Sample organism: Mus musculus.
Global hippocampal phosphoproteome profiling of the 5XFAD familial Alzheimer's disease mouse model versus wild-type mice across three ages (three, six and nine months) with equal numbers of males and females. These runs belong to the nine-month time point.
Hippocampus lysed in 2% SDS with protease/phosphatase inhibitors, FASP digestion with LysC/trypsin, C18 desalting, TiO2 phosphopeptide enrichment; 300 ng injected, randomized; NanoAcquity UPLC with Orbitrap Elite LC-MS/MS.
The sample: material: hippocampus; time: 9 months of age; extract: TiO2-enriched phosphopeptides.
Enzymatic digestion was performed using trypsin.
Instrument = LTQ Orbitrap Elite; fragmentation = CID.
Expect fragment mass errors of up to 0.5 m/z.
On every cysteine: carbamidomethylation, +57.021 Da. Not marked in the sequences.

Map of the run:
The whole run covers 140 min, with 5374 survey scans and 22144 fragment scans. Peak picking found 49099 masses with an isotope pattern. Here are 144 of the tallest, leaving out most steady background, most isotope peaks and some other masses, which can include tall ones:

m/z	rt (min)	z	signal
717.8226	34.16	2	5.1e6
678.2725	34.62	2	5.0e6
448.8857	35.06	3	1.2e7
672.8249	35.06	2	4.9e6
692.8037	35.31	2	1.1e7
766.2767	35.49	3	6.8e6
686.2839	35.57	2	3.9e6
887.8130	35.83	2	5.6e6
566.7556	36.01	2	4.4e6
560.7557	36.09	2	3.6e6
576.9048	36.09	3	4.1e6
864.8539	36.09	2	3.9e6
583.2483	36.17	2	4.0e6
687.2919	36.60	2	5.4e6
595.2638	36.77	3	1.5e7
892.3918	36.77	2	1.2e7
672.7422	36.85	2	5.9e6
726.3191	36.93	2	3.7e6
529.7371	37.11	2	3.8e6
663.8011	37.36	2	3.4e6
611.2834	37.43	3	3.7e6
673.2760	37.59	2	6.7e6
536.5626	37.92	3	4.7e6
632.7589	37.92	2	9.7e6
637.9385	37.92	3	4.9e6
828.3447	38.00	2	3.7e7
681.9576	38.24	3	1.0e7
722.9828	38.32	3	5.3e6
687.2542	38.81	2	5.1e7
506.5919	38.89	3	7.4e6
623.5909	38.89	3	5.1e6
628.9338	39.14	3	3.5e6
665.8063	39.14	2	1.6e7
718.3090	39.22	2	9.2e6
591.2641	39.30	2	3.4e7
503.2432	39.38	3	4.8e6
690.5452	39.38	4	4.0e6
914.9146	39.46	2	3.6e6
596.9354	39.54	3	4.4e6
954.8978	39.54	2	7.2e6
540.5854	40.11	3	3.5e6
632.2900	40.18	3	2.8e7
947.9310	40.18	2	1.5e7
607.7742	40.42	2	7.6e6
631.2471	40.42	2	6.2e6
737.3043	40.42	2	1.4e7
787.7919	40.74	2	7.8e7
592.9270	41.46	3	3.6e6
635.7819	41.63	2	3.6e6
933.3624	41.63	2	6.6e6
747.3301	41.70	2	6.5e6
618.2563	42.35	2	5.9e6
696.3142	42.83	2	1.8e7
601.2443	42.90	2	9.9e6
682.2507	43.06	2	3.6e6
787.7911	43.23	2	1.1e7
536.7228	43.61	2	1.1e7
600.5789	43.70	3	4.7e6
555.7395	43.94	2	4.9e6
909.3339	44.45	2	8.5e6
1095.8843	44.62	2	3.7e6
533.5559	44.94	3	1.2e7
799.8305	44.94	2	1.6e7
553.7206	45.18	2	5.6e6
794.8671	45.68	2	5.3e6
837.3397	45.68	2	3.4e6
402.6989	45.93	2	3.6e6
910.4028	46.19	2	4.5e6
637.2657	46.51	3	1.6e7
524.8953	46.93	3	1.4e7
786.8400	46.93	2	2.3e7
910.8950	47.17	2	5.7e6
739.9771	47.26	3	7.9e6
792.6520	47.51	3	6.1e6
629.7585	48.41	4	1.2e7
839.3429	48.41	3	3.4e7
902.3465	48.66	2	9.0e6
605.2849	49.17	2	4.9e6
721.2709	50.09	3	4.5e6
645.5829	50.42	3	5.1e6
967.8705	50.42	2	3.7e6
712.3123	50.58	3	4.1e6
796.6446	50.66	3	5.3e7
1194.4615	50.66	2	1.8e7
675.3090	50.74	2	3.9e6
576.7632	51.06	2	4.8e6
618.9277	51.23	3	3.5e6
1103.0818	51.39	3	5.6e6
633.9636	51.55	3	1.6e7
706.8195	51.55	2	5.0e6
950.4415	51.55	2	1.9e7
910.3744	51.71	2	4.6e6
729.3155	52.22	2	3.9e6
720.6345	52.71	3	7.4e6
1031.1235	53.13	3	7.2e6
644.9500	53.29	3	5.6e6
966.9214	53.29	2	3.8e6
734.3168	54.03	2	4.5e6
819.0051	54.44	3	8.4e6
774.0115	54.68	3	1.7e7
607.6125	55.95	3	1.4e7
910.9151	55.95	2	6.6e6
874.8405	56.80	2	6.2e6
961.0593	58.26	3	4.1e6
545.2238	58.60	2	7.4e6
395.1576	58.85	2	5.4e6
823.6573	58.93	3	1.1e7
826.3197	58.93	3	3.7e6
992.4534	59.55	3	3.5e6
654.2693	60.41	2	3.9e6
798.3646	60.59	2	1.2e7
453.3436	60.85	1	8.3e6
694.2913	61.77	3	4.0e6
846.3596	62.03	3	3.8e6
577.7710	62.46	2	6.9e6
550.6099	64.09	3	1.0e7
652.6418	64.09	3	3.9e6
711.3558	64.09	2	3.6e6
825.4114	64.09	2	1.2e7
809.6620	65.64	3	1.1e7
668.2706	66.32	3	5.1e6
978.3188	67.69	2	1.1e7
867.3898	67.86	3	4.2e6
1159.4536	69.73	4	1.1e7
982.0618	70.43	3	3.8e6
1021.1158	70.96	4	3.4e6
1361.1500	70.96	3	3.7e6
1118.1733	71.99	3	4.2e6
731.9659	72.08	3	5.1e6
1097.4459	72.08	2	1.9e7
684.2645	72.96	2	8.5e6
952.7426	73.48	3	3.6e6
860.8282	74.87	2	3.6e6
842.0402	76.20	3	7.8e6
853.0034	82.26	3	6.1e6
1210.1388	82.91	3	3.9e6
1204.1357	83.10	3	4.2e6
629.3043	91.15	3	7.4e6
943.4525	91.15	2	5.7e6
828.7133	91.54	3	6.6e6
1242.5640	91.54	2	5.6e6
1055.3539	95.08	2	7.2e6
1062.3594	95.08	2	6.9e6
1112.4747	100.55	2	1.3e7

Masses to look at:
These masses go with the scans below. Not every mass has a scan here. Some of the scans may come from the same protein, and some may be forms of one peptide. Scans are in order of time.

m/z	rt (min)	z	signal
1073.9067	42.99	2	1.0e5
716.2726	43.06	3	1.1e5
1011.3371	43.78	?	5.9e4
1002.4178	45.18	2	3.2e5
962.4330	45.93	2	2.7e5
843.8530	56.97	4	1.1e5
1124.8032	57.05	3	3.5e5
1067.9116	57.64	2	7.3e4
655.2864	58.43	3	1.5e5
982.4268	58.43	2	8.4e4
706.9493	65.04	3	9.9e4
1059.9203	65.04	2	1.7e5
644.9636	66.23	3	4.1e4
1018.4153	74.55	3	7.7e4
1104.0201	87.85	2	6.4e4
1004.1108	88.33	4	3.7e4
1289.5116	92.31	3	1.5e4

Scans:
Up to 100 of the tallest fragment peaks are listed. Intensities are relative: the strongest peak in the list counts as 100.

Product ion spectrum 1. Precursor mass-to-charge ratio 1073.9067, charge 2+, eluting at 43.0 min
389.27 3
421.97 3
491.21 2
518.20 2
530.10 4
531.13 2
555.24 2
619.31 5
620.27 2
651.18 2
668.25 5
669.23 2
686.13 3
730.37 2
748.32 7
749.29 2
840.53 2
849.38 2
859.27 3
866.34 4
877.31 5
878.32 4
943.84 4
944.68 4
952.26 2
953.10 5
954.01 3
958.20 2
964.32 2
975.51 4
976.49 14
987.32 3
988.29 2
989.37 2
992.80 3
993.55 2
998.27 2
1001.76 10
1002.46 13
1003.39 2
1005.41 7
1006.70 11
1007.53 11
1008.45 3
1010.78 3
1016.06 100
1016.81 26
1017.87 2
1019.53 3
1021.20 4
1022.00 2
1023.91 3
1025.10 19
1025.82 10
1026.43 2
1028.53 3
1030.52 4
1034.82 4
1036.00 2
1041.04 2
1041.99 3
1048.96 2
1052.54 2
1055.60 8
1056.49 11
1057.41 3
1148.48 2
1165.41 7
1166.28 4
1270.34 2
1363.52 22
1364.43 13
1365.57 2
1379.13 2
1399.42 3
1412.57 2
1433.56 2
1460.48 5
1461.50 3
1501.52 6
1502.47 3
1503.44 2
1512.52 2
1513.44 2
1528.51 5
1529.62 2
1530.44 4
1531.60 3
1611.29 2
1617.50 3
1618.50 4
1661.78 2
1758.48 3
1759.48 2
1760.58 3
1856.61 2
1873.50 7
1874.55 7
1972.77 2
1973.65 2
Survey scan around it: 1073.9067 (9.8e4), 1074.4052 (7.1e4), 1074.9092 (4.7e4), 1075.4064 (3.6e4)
Best match: SGPQCSS[+79.9663]PTCQEETEDVR (very likely); else SGPQCS[+79.9663]SPTCQEETEDVR (long shot)
Protein: Palmdelphin (Palmd, Q9JHU2)
Interpreted peaks (top candidate): y3 at 389.27 | y4 at 518.20 | b5 at 530.10 | b5 13C at 531.13 | y5 at 619.31 | y5 13C at 620.27 | b7-H3PO4 at 686.13 | y6 at 748.32 | y6 13C at 749.29 | y7-H2O at 859.27 | y7 at 877.31 | b9-H2O at 964.32 | y8-H2O at 987.32 | y16++ at 1001.76 | y8 at 1005.41 | p-H3PO4++ at 1025.10 | y17++ at 1030.52 | y9 at 1165.41 | y9 13C at 1166.28 | b11 at 1270.34 | y11 at 1363.52 | y11 13C at 1364.43 | b12 at 1399.42 | y12-H2O at 1512.52 | b13 at 1528.51 | b13 13C at 1529.62 | y12 at 1530.44 | y13 at 1617.50 | b15 at 1758.48 | b15 13C at 1759.48 | y14-NH3 at 1760.58 | b16 at 1873.50

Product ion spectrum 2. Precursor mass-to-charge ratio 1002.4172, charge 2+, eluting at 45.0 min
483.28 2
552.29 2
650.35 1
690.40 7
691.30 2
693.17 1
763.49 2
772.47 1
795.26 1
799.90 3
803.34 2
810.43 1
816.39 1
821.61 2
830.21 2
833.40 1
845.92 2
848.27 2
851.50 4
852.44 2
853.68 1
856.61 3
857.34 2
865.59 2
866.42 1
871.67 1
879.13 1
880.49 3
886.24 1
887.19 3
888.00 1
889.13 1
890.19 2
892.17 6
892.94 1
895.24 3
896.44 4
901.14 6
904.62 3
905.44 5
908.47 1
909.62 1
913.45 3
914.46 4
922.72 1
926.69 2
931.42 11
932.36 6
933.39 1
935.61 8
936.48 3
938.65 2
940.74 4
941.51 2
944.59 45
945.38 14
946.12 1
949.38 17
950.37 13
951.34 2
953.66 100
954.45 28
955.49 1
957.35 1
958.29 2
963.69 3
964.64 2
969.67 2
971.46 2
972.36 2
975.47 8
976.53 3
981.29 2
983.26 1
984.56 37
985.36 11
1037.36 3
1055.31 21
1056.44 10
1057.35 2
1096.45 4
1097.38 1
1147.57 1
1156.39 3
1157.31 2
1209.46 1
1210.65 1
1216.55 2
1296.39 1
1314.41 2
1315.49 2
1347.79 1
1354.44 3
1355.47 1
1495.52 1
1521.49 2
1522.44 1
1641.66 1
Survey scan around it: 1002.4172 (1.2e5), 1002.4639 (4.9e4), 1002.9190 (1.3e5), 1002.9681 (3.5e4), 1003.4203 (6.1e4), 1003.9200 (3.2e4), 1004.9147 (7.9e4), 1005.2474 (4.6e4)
Best match: unassigned

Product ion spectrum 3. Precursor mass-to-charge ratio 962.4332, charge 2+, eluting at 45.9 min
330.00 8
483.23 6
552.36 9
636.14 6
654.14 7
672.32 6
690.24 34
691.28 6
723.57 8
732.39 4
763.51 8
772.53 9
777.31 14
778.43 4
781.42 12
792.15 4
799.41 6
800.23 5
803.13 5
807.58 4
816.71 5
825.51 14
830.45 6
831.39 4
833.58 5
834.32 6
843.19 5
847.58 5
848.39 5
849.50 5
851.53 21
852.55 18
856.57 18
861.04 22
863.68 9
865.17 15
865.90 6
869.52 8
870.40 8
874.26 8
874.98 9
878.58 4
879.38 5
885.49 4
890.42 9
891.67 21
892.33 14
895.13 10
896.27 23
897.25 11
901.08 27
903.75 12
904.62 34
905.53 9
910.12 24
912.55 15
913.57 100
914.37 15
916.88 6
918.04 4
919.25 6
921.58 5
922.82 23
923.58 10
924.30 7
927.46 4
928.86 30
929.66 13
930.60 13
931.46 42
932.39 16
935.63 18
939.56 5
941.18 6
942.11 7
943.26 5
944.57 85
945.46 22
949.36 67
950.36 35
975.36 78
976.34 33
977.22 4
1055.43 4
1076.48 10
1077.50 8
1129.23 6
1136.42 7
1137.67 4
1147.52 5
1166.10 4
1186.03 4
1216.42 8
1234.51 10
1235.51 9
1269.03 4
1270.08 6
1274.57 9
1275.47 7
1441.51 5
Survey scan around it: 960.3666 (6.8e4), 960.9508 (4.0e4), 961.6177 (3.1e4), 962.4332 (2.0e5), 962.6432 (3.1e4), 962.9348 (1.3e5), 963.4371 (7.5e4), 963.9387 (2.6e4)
Best match: KPASVS[+79.9663]PTTPTSPTEGEAS (very likely); else KPAS[+79.9663]VSPTTPTSPTEGEAS (long shot)
Protein: Cytoplasmic dynein 1 light intermediate chain 1 (Dync1li1, Q8R1Q8)
Interpreted peaks (top candidate): b5 at 483.23 | b6-H3PO4 at 552.36 | y7-H2O at 672.32 | y7 at 690.24 | y7 13C at 691.28 | y8 at 777.31 | y8 13C at 778.43 | b15++ at 781.42 | b17-H3PO4++ at 825.51 | b8-H2O at 830.45 | b8 at 848.39 | b9-H3PO4 at 851.53 | b18-H3PO4++ at 861.04 | b18++ at 910.12 | p-H3PO4++ at 913.57 | b9-H2O at 931.46 | b9 at 949.36 | b9 13C at 950.36 | y10 at 975.36 | y10 13C at 976.34 | y11 at 1076.48 | y11 13C at 1077.50 | b12-H3PO4 at 1136.42 | b11 at 1147.52 | b12-H2O at 1216.42 | b12 at 1234.51 | b12 13C at 1235.51 | y13 at 1274.57 | y13 13C at 1275.47 | y14 at 1441.51

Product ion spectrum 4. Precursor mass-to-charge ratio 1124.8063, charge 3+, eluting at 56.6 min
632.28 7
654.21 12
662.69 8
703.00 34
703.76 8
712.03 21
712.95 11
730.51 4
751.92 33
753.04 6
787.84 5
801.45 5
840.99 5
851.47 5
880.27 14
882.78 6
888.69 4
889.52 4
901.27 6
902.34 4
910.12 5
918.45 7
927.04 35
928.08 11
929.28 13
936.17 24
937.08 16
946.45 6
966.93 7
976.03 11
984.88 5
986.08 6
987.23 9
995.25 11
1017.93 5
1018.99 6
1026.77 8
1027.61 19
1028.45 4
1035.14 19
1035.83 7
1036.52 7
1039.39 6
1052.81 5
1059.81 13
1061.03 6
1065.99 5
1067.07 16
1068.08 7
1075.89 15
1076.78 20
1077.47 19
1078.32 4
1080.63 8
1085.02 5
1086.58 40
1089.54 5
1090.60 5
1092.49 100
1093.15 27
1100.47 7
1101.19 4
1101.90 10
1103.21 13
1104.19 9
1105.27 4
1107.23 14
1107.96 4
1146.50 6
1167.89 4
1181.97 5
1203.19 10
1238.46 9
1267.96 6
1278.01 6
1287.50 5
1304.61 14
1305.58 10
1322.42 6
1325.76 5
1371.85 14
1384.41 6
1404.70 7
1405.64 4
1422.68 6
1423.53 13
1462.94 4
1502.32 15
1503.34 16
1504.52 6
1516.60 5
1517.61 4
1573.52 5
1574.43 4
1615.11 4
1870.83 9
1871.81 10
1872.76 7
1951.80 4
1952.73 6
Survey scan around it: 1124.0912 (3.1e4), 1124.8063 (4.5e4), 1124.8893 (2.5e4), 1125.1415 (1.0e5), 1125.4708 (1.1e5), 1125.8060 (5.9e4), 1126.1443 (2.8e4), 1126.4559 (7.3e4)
Best match: SSTEARPGTSTAGTPDGPEAPPGPDAS[+79.9663]PDAS[+79.9663]FGK (very likely)
Protein: Membrane-associated phosphatidylinositol transfer protein 1 (Pitpnm1, O35954)
Interpreted peaks: b6 at 632.28 | y14-H3PO4++ at 703.00 | y14++ at 751.92 | y7 at 801.45 | y17-H3PO4++ at 851.47 | b20-H2O++ at 927.04 | y18++ at 929.28 | b20++ at 936.17 | y20++ at 1035.14 | y21-H3PO4++ at 1036.52 | y9 at 1039.39 | y32+++ at 1067.07 | p-H3PO4+++ at 1092.49 | y23-H3PO4++ at 1100.47 | b12 at 1146.50 | b26++ at 1203.19 | b14 at 1304.61 | b14 13C at 1305.58 | y14-H3PO4 at 1404.70 | b31-H3PO4++ at 1462.94 | b16 at 1516.60 | b16 13C at 1517.61 | b20 at 1870.83 | b20 13C at 1871.81

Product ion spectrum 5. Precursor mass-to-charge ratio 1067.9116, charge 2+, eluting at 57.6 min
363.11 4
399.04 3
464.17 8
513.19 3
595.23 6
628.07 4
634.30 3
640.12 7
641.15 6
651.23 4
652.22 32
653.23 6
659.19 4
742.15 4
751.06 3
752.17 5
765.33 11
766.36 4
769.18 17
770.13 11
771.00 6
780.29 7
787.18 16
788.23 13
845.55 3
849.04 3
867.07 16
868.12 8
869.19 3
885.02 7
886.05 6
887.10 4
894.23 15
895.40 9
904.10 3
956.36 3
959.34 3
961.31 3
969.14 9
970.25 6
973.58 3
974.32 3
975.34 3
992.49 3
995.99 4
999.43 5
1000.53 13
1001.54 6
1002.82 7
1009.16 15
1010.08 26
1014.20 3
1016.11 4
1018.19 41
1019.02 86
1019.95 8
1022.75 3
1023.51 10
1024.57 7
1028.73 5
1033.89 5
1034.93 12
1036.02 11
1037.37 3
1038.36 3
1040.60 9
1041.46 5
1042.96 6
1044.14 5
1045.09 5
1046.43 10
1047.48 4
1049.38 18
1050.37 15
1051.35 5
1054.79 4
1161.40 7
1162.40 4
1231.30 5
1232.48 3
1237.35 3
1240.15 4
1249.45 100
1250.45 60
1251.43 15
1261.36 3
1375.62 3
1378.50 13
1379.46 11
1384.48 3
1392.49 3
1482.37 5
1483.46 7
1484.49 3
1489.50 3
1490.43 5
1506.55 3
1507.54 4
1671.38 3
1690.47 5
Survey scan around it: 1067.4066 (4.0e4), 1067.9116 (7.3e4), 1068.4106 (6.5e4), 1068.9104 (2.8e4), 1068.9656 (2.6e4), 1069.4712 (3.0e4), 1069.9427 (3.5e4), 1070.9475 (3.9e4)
Best match: ES[+79.9663]ESDQEPEEEIGMTSEK via the M+1 peak (very likely)
Protein: Ankyrin-2 (Ank2, Q8C8R3)
Interpreted peaks: y3 at 363.11 | y4 at 464.17 | b4 at 513.19 | y5 at 595.23 | b5 at 628.07 | y6-H2O at 634.30 | y6 at 652.22 | y6 13C at 653.23 | y7 at 765.33 | y7 13C at 766.36 | b7-H3PO4 at 787.18 | b7-H2O at 867.07 | y8 at 894.23 | y8 13C at 895.40 | y17++ at 1002.82 | p-H3PO4++ at 1018.19 | y9 at 1023.51 | y9 13C at 1024.57 | y11 at 1249.45 | y11 13C at 1250.45 | y12 at 1378.50 | y12 13C at 1379.46 | b12-H3PO4 at 1384.48 | b12 at 1482.37 | y13 at 1506.55

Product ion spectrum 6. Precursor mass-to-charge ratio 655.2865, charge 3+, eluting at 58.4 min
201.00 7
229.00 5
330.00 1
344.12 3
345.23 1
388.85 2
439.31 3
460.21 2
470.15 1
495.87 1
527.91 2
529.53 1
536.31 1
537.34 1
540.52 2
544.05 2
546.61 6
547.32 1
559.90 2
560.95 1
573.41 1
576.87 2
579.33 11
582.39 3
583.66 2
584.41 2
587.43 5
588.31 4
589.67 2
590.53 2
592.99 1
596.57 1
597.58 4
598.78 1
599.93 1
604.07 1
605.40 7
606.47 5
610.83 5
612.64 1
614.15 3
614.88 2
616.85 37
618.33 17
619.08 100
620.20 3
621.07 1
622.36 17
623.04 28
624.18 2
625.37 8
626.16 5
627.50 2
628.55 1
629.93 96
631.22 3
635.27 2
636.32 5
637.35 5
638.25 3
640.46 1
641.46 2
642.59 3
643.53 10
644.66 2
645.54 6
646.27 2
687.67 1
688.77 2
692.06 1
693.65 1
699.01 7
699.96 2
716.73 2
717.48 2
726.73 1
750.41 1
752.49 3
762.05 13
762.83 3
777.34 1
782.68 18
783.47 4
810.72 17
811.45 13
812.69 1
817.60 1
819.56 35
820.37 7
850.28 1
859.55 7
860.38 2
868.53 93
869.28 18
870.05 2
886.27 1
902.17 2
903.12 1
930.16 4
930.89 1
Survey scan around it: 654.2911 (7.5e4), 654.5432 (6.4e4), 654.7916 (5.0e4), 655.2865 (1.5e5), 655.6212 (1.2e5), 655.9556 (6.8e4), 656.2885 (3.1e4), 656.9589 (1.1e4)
Best match: DLDGS[+79.9663]YDQLTGHPPGPSK (near certain)
Protein: A-type potassium channel modulatory protein KCNIP2 (Kcnip2, Q9JJ69)
Interpreted peaks: b2 at 229.00 | b3 at 344.12 | y9++ at 439.31 | y16+++ at 579.33 | y6 at 582.39 | y17+++ or y12++ at 616.85 | y13++ at 699.01 | y15-H3PO4++ at 762.05 | y14++ at 782.68 | y15++ at 810.72 | y16-H3PO4++ at 819.56 | y16++ at 868.53

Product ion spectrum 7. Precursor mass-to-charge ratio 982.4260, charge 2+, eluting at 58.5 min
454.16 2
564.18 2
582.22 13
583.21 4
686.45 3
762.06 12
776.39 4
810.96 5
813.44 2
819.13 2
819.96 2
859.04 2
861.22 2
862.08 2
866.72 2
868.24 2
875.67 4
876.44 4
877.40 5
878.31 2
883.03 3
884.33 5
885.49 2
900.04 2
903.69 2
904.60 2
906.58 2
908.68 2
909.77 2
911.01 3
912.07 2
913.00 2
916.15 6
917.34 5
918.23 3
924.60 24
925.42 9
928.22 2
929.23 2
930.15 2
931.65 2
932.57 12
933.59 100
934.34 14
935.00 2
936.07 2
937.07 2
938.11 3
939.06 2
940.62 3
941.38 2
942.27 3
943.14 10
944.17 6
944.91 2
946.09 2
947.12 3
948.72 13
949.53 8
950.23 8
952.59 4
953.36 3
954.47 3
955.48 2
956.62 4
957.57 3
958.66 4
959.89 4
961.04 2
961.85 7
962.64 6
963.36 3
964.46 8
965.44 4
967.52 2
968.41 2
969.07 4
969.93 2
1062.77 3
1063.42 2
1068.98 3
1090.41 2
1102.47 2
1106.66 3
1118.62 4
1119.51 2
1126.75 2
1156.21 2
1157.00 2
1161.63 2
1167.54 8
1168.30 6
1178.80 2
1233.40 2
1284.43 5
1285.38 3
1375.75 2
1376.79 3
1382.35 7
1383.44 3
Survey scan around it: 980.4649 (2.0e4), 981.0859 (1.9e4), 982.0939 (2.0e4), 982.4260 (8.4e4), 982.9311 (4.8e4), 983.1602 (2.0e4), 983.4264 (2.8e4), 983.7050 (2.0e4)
Best match: DLDGS[+79.9663]YDQLTGHPPGPSK (very likely); else DLDGSYDQLT[+79.9663]GHPPGPSK (long shot)
Protein: A-type potassium channel modulatory protein KCNIP2 (Kcnip2, Q9JJ69)
Interpreted peaks (top candidate): y6 at 582.22 | y6 13C at 583.21 | y15-H3PO4++ at 762.06 | y8 at 776.39 | y9 at 877.40 | y9 13C at 878.31 | y17++ at 924.60 | p-H3PO4++ at 933.59 | b10-H3PO4 at 1090.41 | y11 at 1118.62 | y11 13C at 1119.51 | b12-H3PO4 at 1284.43 | b12-H3PO4 13C at 1285.38 | b12 at 1382.35 | b12 13C at 1383.44

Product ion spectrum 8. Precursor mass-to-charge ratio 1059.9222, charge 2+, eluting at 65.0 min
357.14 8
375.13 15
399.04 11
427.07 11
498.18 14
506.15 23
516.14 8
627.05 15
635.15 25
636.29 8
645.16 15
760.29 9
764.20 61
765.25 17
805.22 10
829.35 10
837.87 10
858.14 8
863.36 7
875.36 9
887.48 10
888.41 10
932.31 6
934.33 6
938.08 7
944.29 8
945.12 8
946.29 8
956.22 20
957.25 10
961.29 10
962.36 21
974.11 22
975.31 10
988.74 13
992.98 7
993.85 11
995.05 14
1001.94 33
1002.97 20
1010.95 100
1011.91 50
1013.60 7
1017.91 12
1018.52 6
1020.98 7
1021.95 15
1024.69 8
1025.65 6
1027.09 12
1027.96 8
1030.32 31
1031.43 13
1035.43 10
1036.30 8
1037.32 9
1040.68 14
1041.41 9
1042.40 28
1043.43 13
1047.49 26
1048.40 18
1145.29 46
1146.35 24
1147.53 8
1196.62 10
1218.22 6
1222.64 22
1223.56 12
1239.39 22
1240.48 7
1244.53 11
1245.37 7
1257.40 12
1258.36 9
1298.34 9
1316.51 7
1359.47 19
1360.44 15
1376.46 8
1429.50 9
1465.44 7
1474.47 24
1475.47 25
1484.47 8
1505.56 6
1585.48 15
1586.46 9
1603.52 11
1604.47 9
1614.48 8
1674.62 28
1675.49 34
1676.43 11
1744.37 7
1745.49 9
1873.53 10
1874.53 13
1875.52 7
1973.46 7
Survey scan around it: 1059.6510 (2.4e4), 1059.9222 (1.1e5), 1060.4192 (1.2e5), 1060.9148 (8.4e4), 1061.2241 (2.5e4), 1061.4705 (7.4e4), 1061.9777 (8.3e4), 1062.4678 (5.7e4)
Best match: ETDVAEDDVDS[+79.9663]VEEMEVK (near certain)
Protein: Pre-rRNA-processing protein TSR2 homolog (Tsr2, H7BWY8)
Interpreted peaks: y3-H2O at 357.14 | y3 at 375.13 | b4-H2O at 427.07 | b5-H2O at 498.18 | y4 at 506.15 | b5 at 516.14 | y5 at 635.15 | y5 13C at 636.29 | b6 at 645.16 | b7 at 760.29 | y6 at 764.20 | y6 13C at 765.25 | y14++ at 837.87 | b8-NH3 at 858.14 | y7 at 863.36 | b8 at 875.36 | y15++ at 887.48 | y8-H3PO4 at 932.31 | a9 or y17-H3PO4++ at 946.29 | b9-H2O at 956.22 | b9-H2O 13C at 957.25 | p-H3PO4++ at 1010.95 | y8 at 1030.32 | y8 13C at 1031.43 | y9 at 1145.29 | y10 at 1244.53 | y10 13C at 1245.37 | b12-H3PO4 at 1257.40 | b12-H3PO4 13C at 1258.36 | y11 at 1359.47 | y11 13C at 1360.44 | y12-H3PO4 at 1376.46 | y12 at 1474.47 | y12 13C at 1475.47 | b13 at 1484.47 | y13-H3PO4 at 1505.56 | y13-H2O or a14 at 1585.48 | y13 at 1603.52 | y13 13C at 1604.47 | y14 at 1674.62 | y15-H3PO4 at 1675.49 | y15-H3PO4 13C at 1676.43 | b15 at 1744.37 | b15 13C at 1745.49 | b16 at 1873.53 | b16 13C at 1874.53

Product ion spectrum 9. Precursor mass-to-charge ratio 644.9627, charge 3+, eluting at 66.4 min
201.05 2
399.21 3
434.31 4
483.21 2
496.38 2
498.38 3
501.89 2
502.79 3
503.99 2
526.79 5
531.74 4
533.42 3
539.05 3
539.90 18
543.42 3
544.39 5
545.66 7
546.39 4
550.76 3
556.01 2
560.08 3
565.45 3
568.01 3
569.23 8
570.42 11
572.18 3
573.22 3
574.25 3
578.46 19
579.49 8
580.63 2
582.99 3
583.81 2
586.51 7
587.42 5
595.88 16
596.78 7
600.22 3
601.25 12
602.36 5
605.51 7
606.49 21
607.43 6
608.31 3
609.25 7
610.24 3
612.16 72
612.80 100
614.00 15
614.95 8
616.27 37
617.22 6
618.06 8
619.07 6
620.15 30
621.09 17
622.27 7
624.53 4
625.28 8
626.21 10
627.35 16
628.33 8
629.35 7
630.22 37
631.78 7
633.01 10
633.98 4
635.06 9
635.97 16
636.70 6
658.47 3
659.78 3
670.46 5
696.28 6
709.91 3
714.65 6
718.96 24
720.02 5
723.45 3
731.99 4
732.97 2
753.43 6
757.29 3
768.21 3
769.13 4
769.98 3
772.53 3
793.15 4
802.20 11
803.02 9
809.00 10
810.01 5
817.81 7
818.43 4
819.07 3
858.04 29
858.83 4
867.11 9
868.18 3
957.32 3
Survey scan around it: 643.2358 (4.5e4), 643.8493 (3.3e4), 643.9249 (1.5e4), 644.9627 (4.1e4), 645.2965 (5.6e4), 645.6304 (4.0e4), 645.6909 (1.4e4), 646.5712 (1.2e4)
Best match: SLES[+79.9663]PLSSGKVS[+79.9663]PESIR (very likely)
Protein: Protein turtle homolog B (Igsf9b, E9PZ19)
Interpreted peaks: b2 at 201.05 | b4-H3PO4 at 399.21 | y10++ at 570.42 | y15+++ at 578.46 | y5 at 601.25 | y5 13C at 602.36 | p-H3PO4+++ at 612.80 | y16+++ at 616.27 | b12-H3PO4++ at 618.06 | y13++ at 718.96 | y14++ at 802.20 | y15-H2O++ at 858.04 | y15++ at 867.11

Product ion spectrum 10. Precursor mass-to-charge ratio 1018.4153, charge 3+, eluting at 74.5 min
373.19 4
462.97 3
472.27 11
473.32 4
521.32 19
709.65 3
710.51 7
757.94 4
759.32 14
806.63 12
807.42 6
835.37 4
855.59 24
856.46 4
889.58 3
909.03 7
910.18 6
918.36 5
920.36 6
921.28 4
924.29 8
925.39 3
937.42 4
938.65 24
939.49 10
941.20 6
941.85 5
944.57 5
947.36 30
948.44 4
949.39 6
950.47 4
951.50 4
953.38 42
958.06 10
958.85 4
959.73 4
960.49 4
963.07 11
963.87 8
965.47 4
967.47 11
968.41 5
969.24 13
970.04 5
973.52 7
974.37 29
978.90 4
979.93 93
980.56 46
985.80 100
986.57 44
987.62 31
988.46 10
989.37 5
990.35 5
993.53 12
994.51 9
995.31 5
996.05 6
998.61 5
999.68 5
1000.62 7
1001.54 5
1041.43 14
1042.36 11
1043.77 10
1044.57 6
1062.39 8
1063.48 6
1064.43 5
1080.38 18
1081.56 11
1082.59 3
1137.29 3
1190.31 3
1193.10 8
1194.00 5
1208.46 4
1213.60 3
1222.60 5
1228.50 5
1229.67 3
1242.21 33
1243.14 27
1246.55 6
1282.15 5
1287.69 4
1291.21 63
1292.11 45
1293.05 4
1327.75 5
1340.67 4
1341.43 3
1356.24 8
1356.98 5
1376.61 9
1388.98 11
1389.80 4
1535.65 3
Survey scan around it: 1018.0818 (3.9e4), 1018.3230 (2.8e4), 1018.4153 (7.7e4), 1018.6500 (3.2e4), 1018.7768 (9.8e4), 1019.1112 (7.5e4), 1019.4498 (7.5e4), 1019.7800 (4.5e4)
Best match: SDVAVPLT[+79.9663]LHGYSDPGSEESGADCSVS[+79.9663]R via the M+1 peak (long shot); else SDVAVPLT[+79.9663]LHGYSDPGSEESGADCS[+79.9663]VSR via the M+1 peak (long shot); else SDVAVPLTLHGYS[+79.9663]DPGSEESGADCSVS[+79.9663]R via the M+1 peak (long shot)
Protein: MAP6 domain-containing protein 1 (Map6d1, Q14BB9), if the peptide is right
Interpreted peaks (top candidate): b4 at 373.19 | b5 at 472.27 | b5 13C at 473.32 | y14++ or b14-H2O++ at 759.32 | y9-H3PO4 at 920.36 | y17++ at 941.85 | b18++ at 953.38 | b19-H3PO4++ at 969.24 | p-H3PO4+++ at 985.80 | b21-H3PO4++ at 1041.43 | y23-H3PO4++ or y22++ at 1242.21 | y23++ at 1291.21 | y24++ at 1340.67 | b26++ at 1356.24 | b14 at 1535.65

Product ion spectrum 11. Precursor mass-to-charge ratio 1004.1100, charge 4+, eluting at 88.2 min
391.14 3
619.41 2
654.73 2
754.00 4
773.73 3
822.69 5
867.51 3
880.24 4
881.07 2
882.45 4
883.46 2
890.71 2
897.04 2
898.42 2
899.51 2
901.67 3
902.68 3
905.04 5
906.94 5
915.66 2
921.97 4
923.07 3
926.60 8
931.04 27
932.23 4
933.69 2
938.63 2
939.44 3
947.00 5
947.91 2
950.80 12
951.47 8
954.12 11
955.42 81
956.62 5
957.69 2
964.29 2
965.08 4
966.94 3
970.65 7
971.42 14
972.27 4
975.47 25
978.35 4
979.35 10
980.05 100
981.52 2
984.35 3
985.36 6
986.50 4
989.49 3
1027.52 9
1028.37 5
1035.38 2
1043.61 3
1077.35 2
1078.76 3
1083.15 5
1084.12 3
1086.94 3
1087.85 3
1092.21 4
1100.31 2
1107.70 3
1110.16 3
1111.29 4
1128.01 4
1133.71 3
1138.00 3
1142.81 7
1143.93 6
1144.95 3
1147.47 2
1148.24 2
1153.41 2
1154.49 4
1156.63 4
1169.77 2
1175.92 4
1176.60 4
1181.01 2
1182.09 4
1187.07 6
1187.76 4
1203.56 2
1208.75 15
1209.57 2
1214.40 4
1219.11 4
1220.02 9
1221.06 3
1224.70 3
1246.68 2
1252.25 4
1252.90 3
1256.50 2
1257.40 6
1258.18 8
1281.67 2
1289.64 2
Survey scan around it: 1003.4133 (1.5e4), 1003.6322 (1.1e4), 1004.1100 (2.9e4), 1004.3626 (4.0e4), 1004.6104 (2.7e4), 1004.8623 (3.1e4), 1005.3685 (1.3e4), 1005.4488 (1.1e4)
Best match: MQNIARDS[+79.9663]ENS[+79.9663]S[+79.9663]EEEFFDAHEGFSDS[+79.9663]DEVFPK (toss-up); else MQNIARDS[+79.9663]ENS[+79.9663]S[+79.9663]EEEFFDAHEGFS[+79.9663]DSDEVFPK (long shot)
Protein: Membrane-associated phosphatidylinositol transfer protein 1 (Pitpnm1, O35954)
Interpreted peaks (top candidate): y3 at 391.14 | y5 at 619.41 | b8-H3PO4 at 898.42 | y16++ at 954.12 | b23+++ at 971.42 | b8-NH3 at 979.35 | p-H3PO4++++ at 980.05 | y17++ or b9-H3PO4 at 1027.52 | b29+++ or y29-NH3+++ at 1208.75

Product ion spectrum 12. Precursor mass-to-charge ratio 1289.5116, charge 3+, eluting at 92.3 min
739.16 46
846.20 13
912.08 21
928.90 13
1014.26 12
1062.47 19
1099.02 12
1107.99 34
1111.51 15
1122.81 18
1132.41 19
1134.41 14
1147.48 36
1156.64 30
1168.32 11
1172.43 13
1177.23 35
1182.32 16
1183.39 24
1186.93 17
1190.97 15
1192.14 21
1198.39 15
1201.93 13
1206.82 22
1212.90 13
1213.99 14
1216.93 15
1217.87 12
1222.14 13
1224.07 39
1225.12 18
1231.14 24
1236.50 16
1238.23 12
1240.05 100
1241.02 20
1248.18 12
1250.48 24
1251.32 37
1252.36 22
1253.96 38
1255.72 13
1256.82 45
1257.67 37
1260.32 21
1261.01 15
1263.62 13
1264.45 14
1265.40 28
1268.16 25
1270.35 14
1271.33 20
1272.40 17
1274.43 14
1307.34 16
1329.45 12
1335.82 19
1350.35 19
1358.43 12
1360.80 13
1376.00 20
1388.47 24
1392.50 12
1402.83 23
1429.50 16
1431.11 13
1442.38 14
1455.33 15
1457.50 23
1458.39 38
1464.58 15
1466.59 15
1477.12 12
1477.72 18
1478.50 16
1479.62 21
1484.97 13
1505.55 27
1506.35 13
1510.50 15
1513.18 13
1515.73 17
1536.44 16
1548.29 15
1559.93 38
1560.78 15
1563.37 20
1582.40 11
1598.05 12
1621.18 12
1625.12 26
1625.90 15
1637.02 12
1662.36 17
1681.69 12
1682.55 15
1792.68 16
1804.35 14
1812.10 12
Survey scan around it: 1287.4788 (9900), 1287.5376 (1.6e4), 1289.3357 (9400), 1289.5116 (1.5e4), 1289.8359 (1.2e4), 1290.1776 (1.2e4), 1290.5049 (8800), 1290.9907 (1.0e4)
Best match: IFDEIMGCFCDS[+79.9663]PPQS[+79.9663]PTFPESGHTSLYDEDK (likely)
Protein: Acetyl-CoA carboxylase 1 (Acaca, Q5SWU9), if the peptide is right
Interpreted peaks: y19+++ or y20-H3PO4+++ at 739.16 | y16++ at 912.08 | y20++ at 1156.64 | y21++ at 1240.05 | p-H3PO4+++ at 1256.82 | y13 at 1477.72 | y26++ at 1559.93 | b31-H3PO4++ at 1812.10

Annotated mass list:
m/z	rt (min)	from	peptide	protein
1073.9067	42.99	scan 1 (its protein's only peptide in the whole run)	SGPQCSS[+79.9663]PTCQEETEDVR (site uncertain)	Palmd (rests on one peptide)
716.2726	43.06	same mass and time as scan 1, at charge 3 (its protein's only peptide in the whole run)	SGPQCSS[+79.9663]PTCQEETEDVR (site uncertain)	Palmd (rests on one peptide)
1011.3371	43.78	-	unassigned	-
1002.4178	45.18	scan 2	unassigned	-
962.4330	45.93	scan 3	KPASVS[+79.9663]PTTPTSPTEGEAS (site uncertain)	Dync1li1
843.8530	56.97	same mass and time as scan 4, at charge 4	SSTEARPGTSTAGTPDGPEAPPGPDAS[+79.9663]PDAS[+79.9663]FGK	Pitpnm1
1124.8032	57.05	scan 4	SSTEARPGTSTAGTPDGPEAPPGPDAS[+79.9663]PDAS[+79.9663]FGK	Pitpnm1
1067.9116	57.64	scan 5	ES[+79.9663]ESDQEPEEEIGMTSEK via the M+1 peak	Ank2
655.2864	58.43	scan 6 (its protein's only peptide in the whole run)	DLDGS[+79.9663]YDQLTGHPPGPSK	Kcnip2 (rests on one peptide)
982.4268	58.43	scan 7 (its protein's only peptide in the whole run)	DLDGS[+79.9663]YDQLTGHPPGPSK (site uncertain)	Kcnip2 (rests on one peptide)
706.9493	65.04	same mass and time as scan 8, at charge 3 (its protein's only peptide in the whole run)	ETDVAEDDVDS[+79.9663]VEEMEVK	Tsr2 (rests on one peptide)
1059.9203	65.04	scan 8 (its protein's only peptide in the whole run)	ETDVAEDDVDS[+79.9663]VEEMEVK	Tsr2 (rests on one peptide)
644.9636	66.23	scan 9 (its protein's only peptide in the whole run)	SLES[+79.9663]PLSSGKVS[+79.9663]PESIR	Igsf9b (rests on one peptide)
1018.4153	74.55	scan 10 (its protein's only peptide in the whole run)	SDVAVPLT[+79.9663]LHGYSDPGSEESGADCSVS[+79.9663]R via the M+1 peak (only a guess)	Map6d1, if the peptide is right (rests on one peptide)
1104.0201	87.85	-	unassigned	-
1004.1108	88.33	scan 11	MQNIARDS[+79.9663]ENS[+79.9663]S[+79.9663]EEEFFDAHEGFSDS[+79.9663]DEVFPK (site uncertain)	Pitpnm1
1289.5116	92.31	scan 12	IFDEIMGCFCDS[+79.9663]PPQS[+79.9663]PTFPESGHTSLYDEDK (uncertain)	Acaca, if the peptide is right

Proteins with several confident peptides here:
- Scans 4 and 11: 2 peptides of Membrane-associated phosphatidylinositol transfer protein 1 (Pitpnm1, O35954). These scans cover residues 274-307 and 335-366 of its 1243 residues.